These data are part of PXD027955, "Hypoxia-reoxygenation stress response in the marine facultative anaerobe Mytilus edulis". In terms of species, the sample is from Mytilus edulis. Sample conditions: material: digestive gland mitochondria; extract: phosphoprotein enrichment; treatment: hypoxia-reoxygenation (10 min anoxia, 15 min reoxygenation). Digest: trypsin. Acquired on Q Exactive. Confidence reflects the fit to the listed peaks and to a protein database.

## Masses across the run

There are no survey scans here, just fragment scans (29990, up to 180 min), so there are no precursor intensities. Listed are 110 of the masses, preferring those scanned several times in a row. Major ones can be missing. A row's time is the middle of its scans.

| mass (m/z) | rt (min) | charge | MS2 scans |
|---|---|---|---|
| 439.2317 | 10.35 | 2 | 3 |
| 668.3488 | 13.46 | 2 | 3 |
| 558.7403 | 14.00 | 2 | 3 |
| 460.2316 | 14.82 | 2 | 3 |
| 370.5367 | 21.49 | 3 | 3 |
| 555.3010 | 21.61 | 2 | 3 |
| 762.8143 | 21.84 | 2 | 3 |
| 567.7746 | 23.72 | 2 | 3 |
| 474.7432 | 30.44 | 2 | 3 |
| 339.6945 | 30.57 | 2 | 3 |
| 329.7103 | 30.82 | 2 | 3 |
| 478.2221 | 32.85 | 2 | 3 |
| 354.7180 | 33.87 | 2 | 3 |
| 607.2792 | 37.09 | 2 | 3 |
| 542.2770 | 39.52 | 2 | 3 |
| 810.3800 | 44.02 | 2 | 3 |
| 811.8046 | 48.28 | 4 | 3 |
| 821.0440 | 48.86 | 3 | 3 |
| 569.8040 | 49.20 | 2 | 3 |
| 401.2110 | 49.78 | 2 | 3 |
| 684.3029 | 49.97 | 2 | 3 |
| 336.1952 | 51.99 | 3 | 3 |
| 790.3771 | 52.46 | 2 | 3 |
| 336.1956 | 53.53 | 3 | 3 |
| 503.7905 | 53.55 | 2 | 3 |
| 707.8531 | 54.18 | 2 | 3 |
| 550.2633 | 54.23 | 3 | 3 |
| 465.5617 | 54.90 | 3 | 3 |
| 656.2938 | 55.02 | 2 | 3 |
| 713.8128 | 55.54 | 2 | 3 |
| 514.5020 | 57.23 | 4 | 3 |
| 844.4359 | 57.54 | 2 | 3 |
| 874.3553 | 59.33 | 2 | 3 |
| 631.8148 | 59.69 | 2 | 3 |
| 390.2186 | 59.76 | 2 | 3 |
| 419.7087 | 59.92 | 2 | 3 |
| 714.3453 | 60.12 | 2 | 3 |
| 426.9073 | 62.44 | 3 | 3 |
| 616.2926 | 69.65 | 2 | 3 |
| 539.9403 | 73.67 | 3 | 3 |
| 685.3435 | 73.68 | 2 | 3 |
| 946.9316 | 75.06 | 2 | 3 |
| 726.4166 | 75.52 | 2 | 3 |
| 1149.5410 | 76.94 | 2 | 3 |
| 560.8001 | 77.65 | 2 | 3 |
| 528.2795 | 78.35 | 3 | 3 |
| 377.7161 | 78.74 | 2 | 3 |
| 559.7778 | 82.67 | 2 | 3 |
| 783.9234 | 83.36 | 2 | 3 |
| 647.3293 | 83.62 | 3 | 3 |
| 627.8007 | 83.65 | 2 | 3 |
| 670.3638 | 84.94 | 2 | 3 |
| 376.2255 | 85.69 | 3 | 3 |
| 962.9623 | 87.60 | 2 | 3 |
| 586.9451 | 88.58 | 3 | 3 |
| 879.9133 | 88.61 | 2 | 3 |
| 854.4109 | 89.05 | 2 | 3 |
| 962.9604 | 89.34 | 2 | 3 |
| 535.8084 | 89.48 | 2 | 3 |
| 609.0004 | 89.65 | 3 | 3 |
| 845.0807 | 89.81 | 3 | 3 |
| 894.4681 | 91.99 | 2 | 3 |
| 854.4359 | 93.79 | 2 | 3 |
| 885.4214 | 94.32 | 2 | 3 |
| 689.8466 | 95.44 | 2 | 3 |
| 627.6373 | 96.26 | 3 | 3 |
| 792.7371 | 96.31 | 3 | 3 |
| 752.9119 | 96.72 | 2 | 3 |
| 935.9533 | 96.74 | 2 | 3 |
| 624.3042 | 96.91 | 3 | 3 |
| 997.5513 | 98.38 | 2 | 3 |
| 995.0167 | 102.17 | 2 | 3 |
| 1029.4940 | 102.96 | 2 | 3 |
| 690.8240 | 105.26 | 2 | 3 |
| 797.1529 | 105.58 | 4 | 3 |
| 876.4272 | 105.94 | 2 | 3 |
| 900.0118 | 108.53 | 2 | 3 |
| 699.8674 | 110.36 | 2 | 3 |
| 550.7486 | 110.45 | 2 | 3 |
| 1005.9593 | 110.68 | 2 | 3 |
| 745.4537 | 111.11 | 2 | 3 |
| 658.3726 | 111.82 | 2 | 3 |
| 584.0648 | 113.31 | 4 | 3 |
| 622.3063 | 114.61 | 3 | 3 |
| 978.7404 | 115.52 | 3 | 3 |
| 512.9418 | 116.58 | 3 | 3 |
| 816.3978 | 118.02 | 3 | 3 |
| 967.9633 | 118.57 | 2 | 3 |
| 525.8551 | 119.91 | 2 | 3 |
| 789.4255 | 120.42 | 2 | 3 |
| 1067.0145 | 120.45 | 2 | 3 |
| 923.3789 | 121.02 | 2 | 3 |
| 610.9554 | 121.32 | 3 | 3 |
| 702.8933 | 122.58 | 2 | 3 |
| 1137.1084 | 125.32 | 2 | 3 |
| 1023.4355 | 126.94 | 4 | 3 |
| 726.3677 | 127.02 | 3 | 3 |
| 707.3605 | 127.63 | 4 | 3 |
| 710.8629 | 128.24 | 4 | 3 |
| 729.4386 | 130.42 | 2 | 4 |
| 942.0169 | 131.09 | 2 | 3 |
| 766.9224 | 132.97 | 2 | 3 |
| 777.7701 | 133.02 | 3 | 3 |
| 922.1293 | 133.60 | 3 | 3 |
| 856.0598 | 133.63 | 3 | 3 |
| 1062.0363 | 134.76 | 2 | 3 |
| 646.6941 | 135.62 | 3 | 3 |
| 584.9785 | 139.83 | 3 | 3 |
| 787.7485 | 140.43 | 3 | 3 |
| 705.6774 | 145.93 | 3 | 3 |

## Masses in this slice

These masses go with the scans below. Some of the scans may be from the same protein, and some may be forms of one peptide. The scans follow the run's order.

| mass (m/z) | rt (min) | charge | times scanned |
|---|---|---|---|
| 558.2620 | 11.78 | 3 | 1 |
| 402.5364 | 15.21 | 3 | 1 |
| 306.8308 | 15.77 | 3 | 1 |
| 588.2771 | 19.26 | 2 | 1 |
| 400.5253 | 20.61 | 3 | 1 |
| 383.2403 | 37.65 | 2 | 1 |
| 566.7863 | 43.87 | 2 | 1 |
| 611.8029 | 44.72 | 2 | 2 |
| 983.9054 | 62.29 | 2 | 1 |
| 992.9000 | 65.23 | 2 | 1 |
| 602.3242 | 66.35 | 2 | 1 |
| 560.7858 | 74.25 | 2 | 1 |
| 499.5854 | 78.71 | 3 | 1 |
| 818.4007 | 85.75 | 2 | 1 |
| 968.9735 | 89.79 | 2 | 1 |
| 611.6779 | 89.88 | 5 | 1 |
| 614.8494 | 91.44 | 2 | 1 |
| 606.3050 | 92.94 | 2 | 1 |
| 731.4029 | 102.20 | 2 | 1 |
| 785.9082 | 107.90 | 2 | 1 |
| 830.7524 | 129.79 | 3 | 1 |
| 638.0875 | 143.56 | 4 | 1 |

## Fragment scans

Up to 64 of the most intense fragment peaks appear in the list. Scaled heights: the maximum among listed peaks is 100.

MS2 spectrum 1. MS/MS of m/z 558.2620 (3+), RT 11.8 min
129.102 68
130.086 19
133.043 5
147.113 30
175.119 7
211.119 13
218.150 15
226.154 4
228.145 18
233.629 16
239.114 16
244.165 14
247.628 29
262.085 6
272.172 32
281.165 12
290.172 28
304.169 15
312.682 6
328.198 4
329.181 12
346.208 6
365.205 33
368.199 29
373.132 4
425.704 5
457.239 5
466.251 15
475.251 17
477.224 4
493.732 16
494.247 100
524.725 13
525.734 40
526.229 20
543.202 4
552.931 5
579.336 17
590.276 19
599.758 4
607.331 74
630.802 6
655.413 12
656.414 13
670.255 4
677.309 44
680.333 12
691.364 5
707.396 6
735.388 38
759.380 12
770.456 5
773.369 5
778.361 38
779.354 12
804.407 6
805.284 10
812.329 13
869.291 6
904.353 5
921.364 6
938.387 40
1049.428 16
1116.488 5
Fragment assignments:
* 147.11 = y1+
* 218.15 = y2+
* 346.21 = y3+
* 475.25 = y4+
* 590.28 = y5+
* 677.31 = y6+
* 778.36 = y7+
* 938.39 = y8+
* 228.15 = b2+
* 365.21 = b3+
* 494.25 = b4+
* 247.63 = b4++
* 607.33 = b5+
* 304.17 = b5++
* 735.39 = b6+
* 368.20 = b6++
* 129.10 = y1-H2O+
* 130.09 = y1-NH3+
* 328.20 = y3-H2O+
* 329.18 = y3-NH3+
* 457.24 = y4-H2O+
* 921.36 = y8-NH3+
* 1049.43 = y9-NH3+
* 524.73 = y9-H2O++
* 211.12 = b2-NH3+
* 477.22 = b4-NH3+
* 239.11 = b4-NH3++
* 466.25 = a4+
* 579.34 = a5+
* 707.40 = a6+
* 262.09 = int C[Carbamidomethyl]T
* 373.13 = int DEQ
* 133.04 = C(cam) immonium
Candidates, best first:
  ARHEIQC[Carbamidomethyl]TSDEQAK - near certain

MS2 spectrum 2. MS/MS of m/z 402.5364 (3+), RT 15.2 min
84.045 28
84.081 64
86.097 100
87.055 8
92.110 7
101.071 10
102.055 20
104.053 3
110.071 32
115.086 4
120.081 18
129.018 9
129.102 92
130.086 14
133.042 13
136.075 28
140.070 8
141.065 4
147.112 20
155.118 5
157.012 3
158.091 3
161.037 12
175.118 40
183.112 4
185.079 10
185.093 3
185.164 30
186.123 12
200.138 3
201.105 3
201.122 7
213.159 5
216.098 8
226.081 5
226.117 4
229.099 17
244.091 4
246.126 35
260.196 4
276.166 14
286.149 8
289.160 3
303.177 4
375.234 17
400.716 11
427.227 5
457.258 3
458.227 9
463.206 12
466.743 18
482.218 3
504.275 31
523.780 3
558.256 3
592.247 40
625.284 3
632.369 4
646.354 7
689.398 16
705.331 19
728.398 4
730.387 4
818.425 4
Fragment assignments:
* 175.12 = y1+
* 276.17 = y2+
* 375.23 = y3+
* 504.28 = y4+
* 632.37 = y5+
* 689.40 = y6+
* 818.43 = y7+
* 466.74 = y8++
* 158.09 = y1-NH3+
* 400.72 = y7-H2O++
* 458.23 = y8-NH3++
* 133.04 = a1+
* 246.13 = a2+
* 84.05 = E-H2O immonium
* 84.08 = K-NH3 immonium
* 86.10 = L/I immonium
* 87.06 = N immonium
* 102.06 = E immonium
Candidates, best first:
  C[Carbamidomethyl]INEGKEVTR - near certain

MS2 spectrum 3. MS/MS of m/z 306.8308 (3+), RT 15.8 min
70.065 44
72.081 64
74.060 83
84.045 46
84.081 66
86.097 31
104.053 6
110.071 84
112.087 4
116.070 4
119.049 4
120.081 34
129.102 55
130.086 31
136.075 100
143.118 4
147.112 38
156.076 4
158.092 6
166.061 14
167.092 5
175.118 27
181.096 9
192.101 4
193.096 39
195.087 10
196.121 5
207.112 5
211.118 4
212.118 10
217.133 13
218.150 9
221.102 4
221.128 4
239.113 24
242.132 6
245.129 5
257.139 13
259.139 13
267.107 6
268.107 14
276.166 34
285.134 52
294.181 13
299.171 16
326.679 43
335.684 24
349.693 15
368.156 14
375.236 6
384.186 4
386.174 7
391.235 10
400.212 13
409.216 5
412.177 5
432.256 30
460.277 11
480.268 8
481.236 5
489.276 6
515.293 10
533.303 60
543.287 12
Fragment assignments:
* 175.12 = y1+
* 276.17 = y2+
* 375.24 = y3+
* 432.26 = y4+
* 533.30 = y5+
* 335.68 = y6++
* 409.22 = y7++
* 158.09 = y1-NH3+
* 259.14 = y2-NH3+
* 515.29 = y5-H2O+
* 326.68 = y6-H2O++
* 400.21 = y7-H2O++
* 74.06 = a1+
* 221.13 = a2+
* 72.08 = V immonium
* 110.07 = H immonium
* 112.09 = R-NH3 immonium
* 120.08 = F immonium
Candidates, best first:
  TFHTGVTR - near certain

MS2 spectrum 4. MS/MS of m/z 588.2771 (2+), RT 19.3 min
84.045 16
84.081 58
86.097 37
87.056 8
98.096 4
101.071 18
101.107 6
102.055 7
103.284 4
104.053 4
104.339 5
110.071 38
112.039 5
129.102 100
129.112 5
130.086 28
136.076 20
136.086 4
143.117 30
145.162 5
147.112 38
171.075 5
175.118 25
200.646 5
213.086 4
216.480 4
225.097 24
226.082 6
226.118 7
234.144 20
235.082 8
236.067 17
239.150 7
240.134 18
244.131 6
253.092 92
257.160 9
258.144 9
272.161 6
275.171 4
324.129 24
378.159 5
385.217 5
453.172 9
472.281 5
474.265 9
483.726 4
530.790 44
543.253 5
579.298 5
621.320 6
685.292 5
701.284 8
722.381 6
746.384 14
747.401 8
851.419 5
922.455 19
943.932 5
Fragment assignments:
* 147.11 = y1+
* 275.17 = y2+
* 474.27 = y4+
* 722.38 = y6+
* 851.42 = y7+
* 922.46 = y8+
* 253.09 = b2+
* 324.13 = b3+
* 453.17 = b4+
* 701.28 = b6+
* 129.10 = y1-H2O+
* 130.09 = y1-NH3+
* 257.16 = y2-H2O+
* 258.14 = y2-NH3+
* 385.22 = y3-H2O+
* 235.08 = b2-H2O+
* 225.10 = a2+
* 84.05 = E-H2O immonium
* 84.08 = K-NH3 immonium
* 101.07 = Q immonium
* 101.11 = K immonium
* 102.06 = E immonium
* 110.07 = H immonium
Candidates, best first:
  DHAETFAQQK with an M+1 precursor - near certain

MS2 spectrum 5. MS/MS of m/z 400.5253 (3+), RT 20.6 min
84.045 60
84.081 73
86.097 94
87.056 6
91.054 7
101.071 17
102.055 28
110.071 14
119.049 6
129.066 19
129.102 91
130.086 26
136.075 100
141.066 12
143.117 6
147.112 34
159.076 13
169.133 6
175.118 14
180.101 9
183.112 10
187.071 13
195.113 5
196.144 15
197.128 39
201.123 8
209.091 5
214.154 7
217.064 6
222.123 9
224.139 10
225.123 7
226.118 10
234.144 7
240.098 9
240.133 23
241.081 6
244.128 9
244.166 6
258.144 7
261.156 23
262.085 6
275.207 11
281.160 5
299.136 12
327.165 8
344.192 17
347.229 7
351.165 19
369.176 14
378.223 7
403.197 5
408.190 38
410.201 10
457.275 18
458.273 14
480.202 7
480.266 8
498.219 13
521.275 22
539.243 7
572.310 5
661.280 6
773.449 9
Fragment assignments:
* 147.11 = y1+
* 261.16 = y2+
* 408.19 = y3+
* 521.28 = y4+
* 258.14 = b2+
* 129.10 = y1-H2O+
* 130.09 = y1-NH3+
* 244.13 = y2-NH3+
* 344.19 = y3-CH4SO+
* 457.28 = y4-CH4SO+
* 240.13 = b2-H2O+
* 369.18 = b3-H2O+
* 498.22 = b4-H2O+
* 661.28 = b5-H2O+
* 102.06 = a1+
* 84.05 = E-H2O immonium
* 84.08 = K-NH3 immonium
* 86.10 = L/I immonium
* 87.06 = N immonium
* 136.08 = Y immonium
Candidates, best first:
  EKEEYLM[Oxidation]NK - near certain

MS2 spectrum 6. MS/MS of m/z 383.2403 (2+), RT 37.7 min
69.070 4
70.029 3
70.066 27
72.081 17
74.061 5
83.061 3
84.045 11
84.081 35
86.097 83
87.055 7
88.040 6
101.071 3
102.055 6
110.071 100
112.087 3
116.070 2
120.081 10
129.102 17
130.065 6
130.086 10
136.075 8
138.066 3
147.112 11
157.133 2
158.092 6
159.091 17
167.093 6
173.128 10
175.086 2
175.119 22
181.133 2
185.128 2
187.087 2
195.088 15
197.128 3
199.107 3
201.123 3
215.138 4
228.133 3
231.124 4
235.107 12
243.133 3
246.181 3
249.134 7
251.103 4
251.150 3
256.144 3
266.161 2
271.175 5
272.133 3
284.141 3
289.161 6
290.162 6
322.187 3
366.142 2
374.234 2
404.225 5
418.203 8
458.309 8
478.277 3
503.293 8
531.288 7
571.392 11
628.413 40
Fragment assignments:
* 175.12 = y1+
* 458.31 = y4+
* 571.39 = y5+
* 628.41 = y6+
* 195.09 = b2+
* 478.28 = b5+
* 158.09 = y1-NH3+
* 271.18 = y2-NH3+
* 290.16 = b3-H2O+
* 167.09 = a2+
* 374.23 = precursor-H2O++
* 228.13 = int GLG
* 86.10 = L/I immonium
* 110.07 = H immonium
* 112.09 = R-NH3 immonium
Candidates, best first:
  HGLGLLR - near certain

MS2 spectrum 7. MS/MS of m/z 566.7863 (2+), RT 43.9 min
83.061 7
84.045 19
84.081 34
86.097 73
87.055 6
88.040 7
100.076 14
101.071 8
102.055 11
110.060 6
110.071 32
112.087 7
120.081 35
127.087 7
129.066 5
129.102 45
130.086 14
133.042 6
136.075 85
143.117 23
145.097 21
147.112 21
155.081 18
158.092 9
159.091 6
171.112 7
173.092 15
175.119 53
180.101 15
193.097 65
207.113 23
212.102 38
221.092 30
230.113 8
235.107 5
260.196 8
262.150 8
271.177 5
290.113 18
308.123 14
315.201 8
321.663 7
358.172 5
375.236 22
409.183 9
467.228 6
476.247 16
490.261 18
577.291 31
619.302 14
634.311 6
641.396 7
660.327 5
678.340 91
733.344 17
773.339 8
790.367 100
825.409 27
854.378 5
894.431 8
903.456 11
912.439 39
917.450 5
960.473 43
Fragment assignments:
* 175.12 = y1+
* 262.15 = y2+
* 375.24 = y3+
* 490.26 = y4+
* 619.30 = y5+
* 733.34 = y6+
* 790.37 = y7+
* 903.46 = y8+
* 960.47 = y9+
* 173.09 = b2+
* 230.11 = b3+
* 158.09 = y1-NH3+
* 358.17 = y6-H2O++
* 773.34 = y7-NH3+
* 155.08 = b2-H2O+
* 212.10 = b3-H2O+
* 145.10 = a2+
* 84.05 = E-H2O immonium
* 86.10 = L/I immonium
* 87.06 = N immonium
* 88.04 = D immonium
* 102.06 = E immonium
* 112.09 = R-NH3 immonium
Candidates, best first:
  ATGLGNEDLSR - near certain

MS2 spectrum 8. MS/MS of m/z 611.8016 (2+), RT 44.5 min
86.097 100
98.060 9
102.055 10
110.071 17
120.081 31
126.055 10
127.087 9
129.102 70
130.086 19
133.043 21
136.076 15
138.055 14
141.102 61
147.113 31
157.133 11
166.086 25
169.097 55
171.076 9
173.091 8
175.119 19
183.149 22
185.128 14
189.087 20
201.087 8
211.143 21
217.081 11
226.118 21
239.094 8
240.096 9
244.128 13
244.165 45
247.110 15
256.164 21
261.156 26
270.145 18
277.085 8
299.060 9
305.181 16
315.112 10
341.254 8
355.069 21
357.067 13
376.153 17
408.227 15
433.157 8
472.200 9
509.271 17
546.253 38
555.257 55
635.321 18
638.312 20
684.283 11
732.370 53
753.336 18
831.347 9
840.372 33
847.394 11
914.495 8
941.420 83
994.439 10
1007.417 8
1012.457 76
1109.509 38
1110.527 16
Fragment assignments:
* 147.11 = y1+
* 261.16 = y2+
* 408.23 = y3+
* 509.27 = y4+
* 638.31 = y5+
* 753.34 = y6+
* 840.37 = y7+
* 941.42 = y8+
* 1012.46 = y9+
* 1109.51 = y10+
* 555.26 = y10++
* 211.14 = b2+
* 129.10 = y1-H2O+
* 130.09 = y1-NH3+
* 244.13 = y2-NH3+
* 994.44 = y9-H2O+
* 546.25 = y10-H2O++
* 183.15 = a2+
* 141.10 = int PA-CO
* 169.10 = int PA
* 171.08 = int TS-H2O
* 173.09 = int AT
* 189.09 = int TS
* 270.15 = int PAT
* 433.16 = int TSDE
* 472.20 = int PATSD
* 86.10 = L/I immonium
* 102.06 = E immonium
* 120.08 = F immonium
Candidates, best first:
  IPATSDETFNK - near certain

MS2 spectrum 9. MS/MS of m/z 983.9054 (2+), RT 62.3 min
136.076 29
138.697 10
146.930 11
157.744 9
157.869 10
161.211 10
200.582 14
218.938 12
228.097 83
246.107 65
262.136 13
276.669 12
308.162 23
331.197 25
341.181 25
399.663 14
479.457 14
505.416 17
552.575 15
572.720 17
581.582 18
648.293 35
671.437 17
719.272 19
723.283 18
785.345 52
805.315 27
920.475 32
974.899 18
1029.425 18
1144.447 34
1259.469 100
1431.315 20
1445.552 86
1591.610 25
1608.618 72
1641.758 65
Fragment assignments:
* 648.29 = y6+
* 785.35 = y7+
* 1029.43 = y9+
* 1144.45 = y10+
* 572.72 = y10++
* 1259.47 = y11+
* 1445.55 = y12+
* 723.28 = y12++
* 1608.62 = y13+
* 246.11 = b3+
* 1591.61 = y13-NH3+
* 228.10 = b3-H2O+
* 341.18 = b4-H2O+
* 974.90 = precursor-H2O++
* 136.08 = Y immonium
Candidates, best first:
  TGSIYWDDEDHN[Deamidated]NANSK - toss-up
  TGSIYWDDEDHNN[Deamidated]ANSK - long shot
  TGSIYWDDEDHNNAN[Deamidated]SK - long shot
The fragments leave the site open.

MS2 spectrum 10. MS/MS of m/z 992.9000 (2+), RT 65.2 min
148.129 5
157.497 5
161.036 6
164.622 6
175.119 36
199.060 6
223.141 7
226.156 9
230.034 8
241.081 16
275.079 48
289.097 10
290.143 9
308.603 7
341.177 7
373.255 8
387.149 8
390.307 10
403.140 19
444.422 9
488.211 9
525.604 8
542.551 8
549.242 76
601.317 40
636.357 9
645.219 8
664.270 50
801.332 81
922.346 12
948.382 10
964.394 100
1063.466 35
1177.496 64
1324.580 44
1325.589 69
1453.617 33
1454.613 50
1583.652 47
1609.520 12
Fragment assignments:
* 175.12 = y1+
* 290.14 = y2+
* 549.24 = y4+
* 664.27 = y5+
* 801.33 = y6+
* 964.39 = y7+
* 1063.47 = y8+
* 1177.50 = y9+
* 1324.58 = y10+
* 1453.62 = y11+
* 275.08 = b2+
* 403.14 = b3+
* 922.35 = b7+
* 289.10 = int C[Carbamidomethyl]Q
* 387.15 = int QEE
* 1325.59 = y10+ iso1
* 1454.61 = y11+ iso1
Candidates, best first:
  NC[Carbamidomethyl]QEEFNVYHDC[Carbamidomethyl]VDR - near certain

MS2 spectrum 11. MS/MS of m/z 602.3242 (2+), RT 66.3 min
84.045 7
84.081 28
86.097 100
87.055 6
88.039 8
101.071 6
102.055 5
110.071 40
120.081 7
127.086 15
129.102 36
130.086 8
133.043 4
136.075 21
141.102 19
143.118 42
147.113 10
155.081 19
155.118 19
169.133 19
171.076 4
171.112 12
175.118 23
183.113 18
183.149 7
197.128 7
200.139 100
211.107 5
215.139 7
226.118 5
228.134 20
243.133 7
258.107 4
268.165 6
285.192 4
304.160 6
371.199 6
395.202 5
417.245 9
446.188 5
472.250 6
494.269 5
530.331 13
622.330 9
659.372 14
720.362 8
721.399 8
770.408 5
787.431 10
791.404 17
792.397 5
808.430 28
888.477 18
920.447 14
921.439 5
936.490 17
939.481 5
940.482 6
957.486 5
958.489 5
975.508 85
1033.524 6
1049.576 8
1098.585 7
Fragment assignments:
* 147.11 = y1+
* 371.20 = y3+
* 472.25 = y4+
* 720.36 = y6+
* 791.40 = y7+
* 920.45 = y8+
* 1033.52 = y9+
* 171.11 = b2+
* 129.10 = y1-H2O+
* 130.09 = y1-NH3+
* 143.12 = a2+
* 84.05 = E-H2O immonium
* 84.08 = K-NH3 immonium
* 86.10 = L/I immonium
* 102.06 = E immonium
* 110.07 = H immonium
* 120.08 = F immonium
Candidates, best first:
  GILEATFTHSK - very likely
Probable second peptide in the scan: NISTQEILER, 2+, precursor 601.82. Ions: y1+ 175.12, b2+ 228.13, y2+ 304.16, y3+ 417.25, y4+ 530.33, y5+ 659.37, y6+ 787.43, y7+ 888.48, y8+ 975.51

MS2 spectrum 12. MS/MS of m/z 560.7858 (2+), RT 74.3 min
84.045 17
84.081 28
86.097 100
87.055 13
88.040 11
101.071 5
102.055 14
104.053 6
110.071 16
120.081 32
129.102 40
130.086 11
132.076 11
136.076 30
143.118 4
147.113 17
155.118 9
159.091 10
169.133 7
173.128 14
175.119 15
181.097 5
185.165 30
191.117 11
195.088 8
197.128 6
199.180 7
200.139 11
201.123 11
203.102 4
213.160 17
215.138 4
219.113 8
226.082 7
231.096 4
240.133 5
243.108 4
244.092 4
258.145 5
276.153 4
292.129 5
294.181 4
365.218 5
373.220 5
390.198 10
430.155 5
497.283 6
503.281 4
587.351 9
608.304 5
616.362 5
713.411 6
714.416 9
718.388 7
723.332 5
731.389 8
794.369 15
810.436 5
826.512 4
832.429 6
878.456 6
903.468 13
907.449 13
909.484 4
Fragment assignments:
* 147.11 = y1+
* 276.15 = y2+
* 390.20 = y3+
* 503.28 = y4+
* 616.36 = y5+
* 731.39 = y6+
* 878.46 = y7+
* 243.11 = b2+
* 129.10 = y1-H2O+
* 130.09 = y1-NH3+
* 258.15 = y2-H2O+
* 226.08 = b2-NH3+
* 87.06 = a1+
* 84.05 = E-H2O immonium
* 84.08 = K-NH3 immonium
* 86.10 = L/I immonium
* 88.04 = D immonium
* 101.07 = Q immonium
* 102.06 = E immonium
* 120.08 = F immonium
Candidates, best first:
  NQFDLINEK - near certain
Probable second peptide in the scan: VLLADNEAFK, 2+, precursor 560.31. Ions: b2+ 213.16, y2+ 294.18, y3+ 365.22, y5+ 608.30, y6+ 723.33, y7+ 794.37, y8+ 907.45

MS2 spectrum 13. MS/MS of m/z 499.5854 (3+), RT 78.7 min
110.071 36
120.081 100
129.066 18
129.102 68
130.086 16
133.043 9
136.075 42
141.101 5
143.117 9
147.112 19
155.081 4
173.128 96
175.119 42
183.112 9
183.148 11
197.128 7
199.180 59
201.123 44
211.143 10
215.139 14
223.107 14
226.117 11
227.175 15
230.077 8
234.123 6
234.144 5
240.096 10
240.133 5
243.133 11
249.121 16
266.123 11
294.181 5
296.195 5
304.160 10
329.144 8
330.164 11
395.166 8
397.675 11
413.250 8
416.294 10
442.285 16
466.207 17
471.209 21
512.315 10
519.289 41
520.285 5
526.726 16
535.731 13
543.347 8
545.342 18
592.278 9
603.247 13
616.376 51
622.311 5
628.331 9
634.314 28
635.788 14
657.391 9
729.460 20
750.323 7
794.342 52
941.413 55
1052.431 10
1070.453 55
Fragment assignments:
* 175.12 = y1+
* 304.16 = y2+
* 519.29 = y4+
* 634.31 = y5+
* 794.34 = y6+
* 397.68 = y6++
* 941.41 = y7+
* 471.21 = y7++
* 1070.45 = y8+
* 535.73 = y8++
* 592.28 = y9++
* 635.79 = y10++
* 227.18 = b2+
* 526.73 = y8-H2O++
* 296.20 = b3-H2O+
* 199.18 = a2+
* 173.13 = int LS-CO
* 183.11 = int LS-H2O
* 201.12 = int LS
* 215.14 = int LE-CO
* 243.13 = int LE
* 330.16 = int SLE
* 120.08 = F immonium
* 133.04 = C(cam) immonium
Candidates, best first:
  LLSLEFC[Carbamidomethyl]DSKER - near certain

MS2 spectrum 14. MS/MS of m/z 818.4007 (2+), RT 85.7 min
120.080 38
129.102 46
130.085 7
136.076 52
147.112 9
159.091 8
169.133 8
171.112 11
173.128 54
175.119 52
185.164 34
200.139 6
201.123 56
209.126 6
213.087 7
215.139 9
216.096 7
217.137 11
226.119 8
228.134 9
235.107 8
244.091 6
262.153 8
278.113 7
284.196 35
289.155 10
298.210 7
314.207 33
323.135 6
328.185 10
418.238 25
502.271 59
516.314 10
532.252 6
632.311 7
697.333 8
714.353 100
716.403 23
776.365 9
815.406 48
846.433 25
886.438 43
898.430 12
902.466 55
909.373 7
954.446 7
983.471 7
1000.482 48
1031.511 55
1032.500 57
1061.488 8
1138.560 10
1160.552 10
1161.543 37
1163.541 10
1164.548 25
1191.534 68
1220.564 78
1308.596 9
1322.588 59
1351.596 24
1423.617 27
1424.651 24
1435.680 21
Fragment assignments:
* 175.12 = y1+
* 502.27 = y4+
* 714.35 = y6+
* 815.41 = y7+
* 886.44 = y8+
* 1000.48 = y9+
* 1163.54 = y10+
* 1220.56 = y11+
* 1351.60 = y12+
* 171.11 = b2+
* 284.20 = b3+
* 697.33 = y6-NH3+
* 136.08 = Y immonium
* 1164.55 = y10+ iso1
Candidates, best first:
  IGIMGYNATPDNVNR with an M+1 precursor - very likely

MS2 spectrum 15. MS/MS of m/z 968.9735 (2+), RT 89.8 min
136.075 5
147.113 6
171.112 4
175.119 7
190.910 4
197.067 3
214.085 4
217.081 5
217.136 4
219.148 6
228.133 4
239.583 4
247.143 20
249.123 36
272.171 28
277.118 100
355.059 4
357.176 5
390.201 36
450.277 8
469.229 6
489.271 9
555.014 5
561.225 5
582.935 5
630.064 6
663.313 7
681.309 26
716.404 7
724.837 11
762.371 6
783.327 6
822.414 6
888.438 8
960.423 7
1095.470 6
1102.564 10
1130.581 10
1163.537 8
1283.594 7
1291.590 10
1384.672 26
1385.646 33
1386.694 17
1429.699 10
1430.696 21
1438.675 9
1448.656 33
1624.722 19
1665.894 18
Fragment assignments:
* 147.11 = y1+
* 888.44 = y8+
* 724.84 = y14++
* 277.12 = b2+
* 390.20 = b3+
* 489.27 = b4+
* 1448.66 = b14+
* 1384.67 = y14-CH4SO+
* 249.12 = a2+
Candidates, best first:
  FEIVPTGM[Oxidation]SAGDNIVNEK - very likely

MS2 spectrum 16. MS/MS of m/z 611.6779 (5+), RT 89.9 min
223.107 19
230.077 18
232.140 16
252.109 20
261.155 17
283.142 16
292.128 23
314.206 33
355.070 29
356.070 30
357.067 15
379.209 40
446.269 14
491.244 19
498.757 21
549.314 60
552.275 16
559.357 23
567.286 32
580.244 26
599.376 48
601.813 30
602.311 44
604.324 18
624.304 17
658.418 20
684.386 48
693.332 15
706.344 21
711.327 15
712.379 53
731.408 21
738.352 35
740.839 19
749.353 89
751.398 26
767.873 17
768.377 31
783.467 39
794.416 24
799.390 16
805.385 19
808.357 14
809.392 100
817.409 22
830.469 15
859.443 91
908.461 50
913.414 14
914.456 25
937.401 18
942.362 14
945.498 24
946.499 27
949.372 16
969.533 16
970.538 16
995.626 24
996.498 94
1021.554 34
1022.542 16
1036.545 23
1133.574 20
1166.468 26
Fragment assignments:
* 232.14 = y2+
* 379.21 = y3+
* 549.31 = y5+
* 712.38 = y6+
* 859.44 = y7+
* 996.50 = y8+
* 498.76 = y8++
* 1133.57 = y9+
* 567.29 = y9++
* 624.30 = y10++
* 749.35 = y12++
* 913.41 = y15++
* 292.13 = b2+
* 740.84 = y12-NH3++
Candidates, best first:
  YQDNEDIHNVNDVSYNHHFYGIFGR with an M+1 precursor - very likely

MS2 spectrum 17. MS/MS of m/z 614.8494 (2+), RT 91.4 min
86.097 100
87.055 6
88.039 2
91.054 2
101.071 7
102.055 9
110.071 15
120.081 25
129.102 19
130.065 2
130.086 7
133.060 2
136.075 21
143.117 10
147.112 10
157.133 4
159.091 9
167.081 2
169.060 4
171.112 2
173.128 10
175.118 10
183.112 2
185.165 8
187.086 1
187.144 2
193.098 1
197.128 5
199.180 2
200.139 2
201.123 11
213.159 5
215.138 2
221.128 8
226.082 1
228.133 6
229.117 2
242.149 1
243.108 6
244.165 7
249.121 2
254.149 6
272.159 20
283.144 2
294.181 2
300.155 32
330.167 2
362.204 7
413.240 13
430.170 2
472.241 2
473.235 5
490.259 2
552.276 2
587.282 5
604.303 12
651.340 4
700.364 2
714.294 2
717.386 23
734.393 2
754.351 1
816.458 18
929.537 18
Fragment assignments:
* 147.11 = y1+
* 362.20 = y3+
* 490.26 = y4+
* 604.30 = y5+
* 717.39 = y6+
* 816.46 = y7+
* 929.54 = y8+
* 300.16 = b3+
* 413.24 = b4+
* 129.10 = y1-H2O+
* 130.09 = y1-NH3+
* 473.24 = y4-NH3+
* 587.28 = y5-NH3+
* 700.36 = y6-NH3+
* 169.06 = b2-H2O+
* 102.06 = a1+
* 272.16 = a3+
* 143.12 = int GI-CO
* 171.11 = int GI
* 185.17 = int IV-CO
* 200.14 = int LN-CO
* 213.16 = int IV
* 228.13 = int LN
* 243.11 = int NQ
* 86.10 = L/I immonium
* 87.06 = N immonium
* 101.07 = Q immonium
Candidates, best first:
  [Acetyl]-SGIIVLNQNTK - near certain

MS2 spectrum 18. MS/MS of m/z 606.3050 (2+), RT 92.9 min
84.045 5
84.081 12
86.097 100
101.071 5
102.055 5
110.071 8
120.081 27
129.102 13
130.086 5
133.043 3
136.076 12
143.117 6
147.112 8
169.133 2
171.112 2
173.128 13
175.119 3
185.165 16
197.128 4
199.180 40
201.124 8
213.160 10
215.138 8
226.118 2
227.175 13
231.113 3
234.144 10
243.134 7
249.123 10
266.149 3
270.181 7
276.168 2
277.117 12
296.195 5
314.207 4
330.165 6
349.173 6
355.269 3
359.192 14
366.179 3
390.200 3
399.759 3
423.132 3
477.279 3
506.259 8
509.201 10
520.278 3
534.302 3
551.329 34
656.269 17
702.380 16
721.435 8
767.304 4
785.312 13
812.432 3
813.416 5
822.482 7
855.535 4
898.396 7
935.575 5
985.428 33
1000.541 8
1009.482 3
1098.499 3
Against scan 13, the neutral mass is about 285.14 Da lighter. The peaks in common include that scan's b2+. Shifted by that mass: scan 13's y4+ to 234.14 (y2+ here), y5+ to 349.17 (y3+ here), y6+ to 509.20 (y4+ here), y7+ to 656.27 (y5+ here), y8+ to 785.31 (y6+ here).
Fragment assignments:
* 147.11 = y1+
* 234.14 = y2+
* 349.17 = y3+
* 509.20 = y4+
* 656.27 = y5+
* 785.31 = y6+
* 898.40 = y7+
* 985.43 = y8+
* 227.18 = b2+
* 314.21 = b3+
* 129.10 = y1-H2O+
* 130.09 = y1-NH3+
* 767.30 = y6-H2O+
* 296.20 = b3-H2O+
* 199.18 = a2+
* 173.13 = int LS-CO
* 201.12 = int LS
* 215.14 = int LE-CO
* 243.13 = int LE
* 249.12 = int EF-CO
* 277.12 = int EF
* 330.17 = int SLE
* 390.20 = int LEF
* 423.13 = int FC[Carbamidomethyl]D
* 84.05 = E-H2O immonium
* 84.08 = K-NH3 immonium
* 86.10 = L/I immonium
* 102.06 = E immonium
* 120.08 = F immonium
* 133.04 = C(cam) immonium
Candidates, best first:
  LLSLEFC[Carbamidomethyl]DSK - near certain

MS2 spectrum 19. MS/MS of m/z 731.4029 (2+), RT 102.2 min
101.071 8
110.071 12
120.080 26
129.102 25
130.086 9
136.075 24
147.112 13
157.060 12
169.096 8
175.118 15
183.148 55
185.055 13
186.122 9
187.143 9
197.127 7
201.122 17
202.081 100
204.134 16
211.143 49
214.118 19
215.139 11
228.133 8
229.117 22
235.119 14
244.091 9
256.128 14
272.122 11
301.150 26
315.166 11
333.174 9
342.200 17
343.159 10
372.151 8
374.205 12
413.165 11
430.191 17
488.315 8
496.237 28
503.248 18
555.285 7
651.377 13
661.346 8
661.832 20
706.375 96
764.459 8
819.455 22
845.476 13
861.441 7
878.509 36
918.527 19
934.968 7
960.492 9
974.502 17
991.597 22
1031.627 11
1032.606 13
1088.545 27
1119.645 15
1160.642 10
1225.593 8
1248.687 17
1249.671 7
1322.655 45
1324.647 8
Fragment assignments:
* 175.12 = y1+
* 488.32 = y4+
* 651.38 = y5+
* 764.46 = y6+
* 878.51 = y7+
* 991.60 = y8+
* 1119.65 = y9+
* 1248.69 = y10+
* 214.12 = b2+
* 343.16 = b3+
* 974.50 = b8+
* 186.12 = a2+
* 315.17 = a3+
* 101.07 = Q immonium
* 136.08 = Y immonium
Candidates, best first:
  VNEQINLYLLSR - very likely
Probable second peptide in the scan: SNVEIVIPIYEGK, 2+, precursor 730.90. Ions: y1+ 147.11, b2+ 202.08, y2+ 204.13, b3+ 301.15, y3+ 333.17, b4+ 430.19, y4+ 496.24, y6+ 706.38, y7+ 819.46, y8+ 918.53, y10+ 1160.64

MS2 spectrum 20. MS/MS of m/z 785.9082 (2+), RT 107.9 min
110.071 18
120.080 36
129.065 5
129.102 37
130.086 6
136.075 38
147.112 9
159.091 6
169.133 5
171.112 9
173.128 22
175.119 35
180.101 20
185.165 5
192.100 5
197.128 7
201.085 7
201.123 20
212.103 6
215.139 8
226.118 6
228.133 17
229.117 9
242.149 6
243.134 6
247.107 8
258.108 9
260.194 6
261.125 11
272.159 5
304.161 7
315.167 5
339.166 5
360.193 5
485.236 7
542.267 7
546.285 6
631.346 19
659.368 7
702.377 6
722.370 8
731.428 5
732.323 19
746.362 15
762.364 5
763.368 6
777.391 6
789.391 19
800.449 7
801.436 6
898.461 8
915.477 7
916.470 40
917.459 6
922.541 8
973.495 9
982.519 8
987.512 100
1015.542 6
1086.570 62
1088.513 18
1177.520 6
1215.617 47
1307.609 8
Fragment assignments:
* 175.12 = y1+
* 304.16 = y2+
* 546.29 = y4+
* 659.37 = y5+
* 916.47 = y7+
* 987.51 = y8+
* 1086.57 = y9+
* 1215.62 = y10+
* 228.13 = b3+
* 485.24 = b5+
* 898.46 = y7-H2O+
* 339.17 = b4-NH3+
* 777.39 = precursor-NH3++
Candidates, best first:
  GGLQEVAEQLEIER - near certain

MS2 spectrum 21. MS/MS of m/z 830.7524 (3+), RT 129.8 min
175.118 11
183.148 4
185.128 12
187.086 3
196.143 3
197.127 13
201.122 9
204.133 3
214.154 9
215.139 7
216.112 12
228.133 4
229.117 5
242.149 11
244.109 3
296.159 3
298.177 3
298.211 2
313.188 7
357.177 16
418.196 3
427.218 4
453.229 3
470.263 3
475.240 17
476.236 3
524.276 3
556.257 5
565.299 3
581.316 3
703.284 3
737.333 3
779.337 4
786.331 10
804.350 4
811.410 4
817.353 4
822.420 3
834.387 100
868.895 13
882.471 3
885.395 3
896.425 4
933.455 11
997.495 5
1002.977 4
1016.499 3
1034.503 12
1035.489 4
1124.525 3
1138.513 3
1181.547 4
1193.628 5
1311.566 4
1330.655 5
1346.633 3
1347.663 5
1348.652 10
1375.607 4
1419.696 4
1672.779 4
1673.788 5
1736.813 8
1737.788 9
Fragment assignments:
* 175.12 = y1+
* 475.24 = y3+
* 737.33 = y5+
* 834.39 = y6+
* 933.46 = y7+
* 1034.50 = y8+
* 1181.55 = y9+
* 868.90 = y14++
* 185.13 = b2+
* 298.21 = b3+
* 817.35 = y6-NH3+
* 1016.50 = y8-H2O+
* 197.13 = int VP
* 201.12 = int VT
* 214.15 = int LQ-CO
* 229.12 = int DL
* 242.15 = int LQ
* 298.18 = int PVT
* 313.19 = int ALQ
* 357.18 = int LQD
* 427.22 = int PVTE
* 470.26 = int LQDL
* 556.26 = int PVTEE
Candidates, best first:
  LALQDLVPVTEEM[Oxidation]TVPFDYHR with an M+1 precursor - near certain

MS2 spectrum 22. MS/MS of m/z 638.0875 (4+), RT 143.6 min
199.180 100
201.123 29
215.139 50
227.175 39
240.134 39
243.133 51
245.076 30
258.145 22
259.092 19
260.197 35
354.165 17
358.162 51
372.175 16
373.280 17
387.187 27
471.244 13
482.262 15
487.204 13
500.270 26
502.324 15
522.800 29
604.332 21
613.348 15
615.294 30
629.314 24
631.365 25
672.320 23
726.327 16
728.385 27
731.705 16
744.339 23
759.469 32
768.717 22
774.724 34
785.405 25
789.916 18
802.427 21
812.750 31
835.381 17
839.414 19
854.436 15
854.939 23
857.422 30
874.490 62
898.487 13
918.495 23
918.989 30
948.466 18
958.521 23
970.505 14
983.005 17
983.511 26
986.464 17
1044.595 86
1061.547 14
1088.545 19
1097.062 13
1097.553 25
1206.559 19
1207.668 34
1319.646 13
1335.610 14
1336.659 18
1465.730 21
Fragment assignments:
* 260.20 = y2+
* 373.28 = y3+
* 502.32 = y4+
* 631.37 = y5+
* 759.47 = y6+
* 874.49 = y7+
* 1044.60 = y9+
* 522.80 = y9++
* 1207.67 = y10+
* 604.33 = y10++
* 1465.73 = y12+
* 789.92 = y13++
* 854.44 = y14++
* 918.50 = y15++
* 983.01 = y16++
* 1097.06 = y18++
* 731.71 = y18+++
* 774.72 = y19+++
* 227.18 = b2+
* 471.24 = b4+
* 970.51 = b8+
* 1088.55 = b18++
* 613.35 = y5-H2O+
* 199.18 = a2+
* 215.14 = int LE-CO
* 240.13 = int EK-H2O
* 243.13 = int LE
* 245.08 = int ED
* 258.15 = int EK
* 259.09 = int EE
* 354.17 = int EIE-H2O
* 358.16 = int LED
* 372.18 = int EIE
* 387.19 = int EKE
* 487.20 = int EDIE
* 500.27 = int IEKE
* 854.94 = y14++ iso1
* 918.99 = y15++ iso1
* 983.51 = y16++ iso1
Candidates, best first:
  ILEDIEKEIEEYGLDKEEILK with an M+1 precursor - near certain

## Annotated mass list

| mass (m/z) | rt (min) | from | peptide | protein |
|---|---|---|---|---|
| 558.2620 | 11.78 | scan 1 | ARHEIQC[Carbamidomethyl]TSDEQAK | Vigilin (A0A8S3T7P4) |
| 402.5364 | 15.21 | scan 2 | C[Carbamidomethyl]INEGKEVTR | NADH dehydrogenase [ubiquinone] 1 alpha subcomplex subunit 8 (A0A8S3PQ71) |
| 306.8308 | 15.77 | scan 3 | TFHTGVTR | IBA57 (A0A8S3Q8A6) |
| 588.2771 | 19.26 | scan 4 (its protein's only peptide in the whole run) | DHAETFAQQK with an M+1 precursor | DNAJC11 (A0A8S3TCL9) (rests on one peptide) |
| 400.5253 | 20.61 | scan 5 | EKEEYLM[Oxidation]NK | Small ribosomal subunit protein uS15m (A0A8S3S193) |
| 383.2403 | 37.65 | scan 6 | HGLGLLR | IBA57 (A0A8S3Q8A6) |
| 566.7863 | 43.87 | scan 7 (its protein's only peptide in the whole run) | ATGLGNEDLSR | Endonuclease/exonuclease/phosphatase family domain-containing protein 1 (A0A8S3QG54) (rests on one peptide) |
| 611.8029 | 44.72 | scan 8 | IPATSDETFNK | Hydroxyacyl-coenzyme A dehydrogenase, mitochondrial (A0A8S3RLD3) |
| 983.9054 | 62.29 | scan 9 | TGSIYWDDEDHN[Deamidated]NANSK (site uncertain) | Chitin-binding type-2 domain-containing protein (A0A8S3S2R3) |
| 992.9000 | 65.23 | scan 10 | NC[Carbamidomethyl]QEEFNVYHDC[Carbamidomethyl]VDR | NADH dehydrogenase [ubiquinone] 1 alpha subcomplex subunit 8 (A0A8S3PQ71) |
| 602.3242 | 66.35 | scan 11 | GILEATFTHSK | PXMP4 (A0A8S3UGY7) |
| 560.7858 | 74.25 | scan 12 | NQFDLINEK | GTPase-activating Rap/Ran-GAP domain-like protein 3 (A0A8S3TE90) |
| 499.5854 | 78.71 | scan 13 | LLSLEFC[Carbamidomethyl]DSKER | Small ribosomal subunit protein uS15m (A0A8S3S193) |
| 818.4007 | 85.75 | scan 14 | IGIMGYNATPDNVNR with an M+1 precursor | alanine--glyoxylate transaminase (A0A8S3T2C7) |
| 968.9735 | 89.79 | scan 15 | FEIVPTGM[Oxidation]SAGDNIVNEK | IBA57 (A0A8S3Q8A6) |
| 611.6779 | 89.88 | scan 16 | YQDNEDIHNVNDVSYNHHFYGIFGR with an M+1 precursor | Chitin-binding type-2 domain-containing protein (A0A8S3S2R3) |
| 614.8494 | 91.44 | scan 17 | [Acetyl]-SGIIVLNQNTK | T-complex protein 1 subunit gamma (A0A8S3USK8) |
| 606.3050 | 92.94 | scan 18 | LLSLEFC[Carbamidomethyl]DSK | Small ribosomal subunit protein uS15m (A0A8S3S193) |
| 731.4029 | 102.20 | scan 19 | VNEQINLYLLSR | PXMP4 (A0A8S3UGY7) |
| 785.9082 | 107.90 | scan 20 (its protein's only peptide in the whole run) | GGLQEVAEQLEIER | poly(A)-specific ribonuclease (A0A8S3UGM8) (rests on one peptide) |
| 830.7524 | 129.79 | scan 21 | LALQDLVPVTEEM[Oxidation]TVPFDYHR with an M+1 precursor | Vigilin (A0A8S3T7P4) |
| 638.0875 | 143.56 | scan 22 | ILEDIEKEIEEYGLDKEEILK with an M+1 precursor | Small ribosomal subunit protein uS15m (A0A8S3S193) |

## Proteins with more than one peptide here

- Scans 1 and 21: 2 peptides of Vigilin (MEDL_42451, A0A8S3T7P4). These scans cover residues 194-207 and 851-871 of its 1156 residues.
- Scans 2 and 10: 2 peptides of NADH dehydrogenase [ubiquinone] 1 alpha subcomplex subunit 8 (MEDL_1423, A0A8S3PQ71). These scans cover residues 58-67 and 79-93 of its 175 residues.
- Scans 3, 6 and 15: 3 peptides of IBA57 (MEDL_6032, A0A8S3Q8A6). These scans cover residues 251-258, 266-283 and 297-303 of its 340 residues.
- Scans 5, 13, 18 and 22: 4 peptides of Small ribosomal subunit protein uS15m (MEDL_26192, A0A8S3S193). These scans cover residues 115-126, 253-261 and 264-284 of its 323 residues.
- Scans 9 and 16: 2 peptides of Chitin-binding type-2 domain-containing protein (MEDL_28672, A0A8S3S2R3). These scans cover residues 40-64 and 350-366 of its 459 residues.
- Scans 11 and 19: 2 peptides of PXMP4 (MEDL_52754, A0A8S3UGY7). These scans cover residues 58-68 and 114-125 of its 199 residues.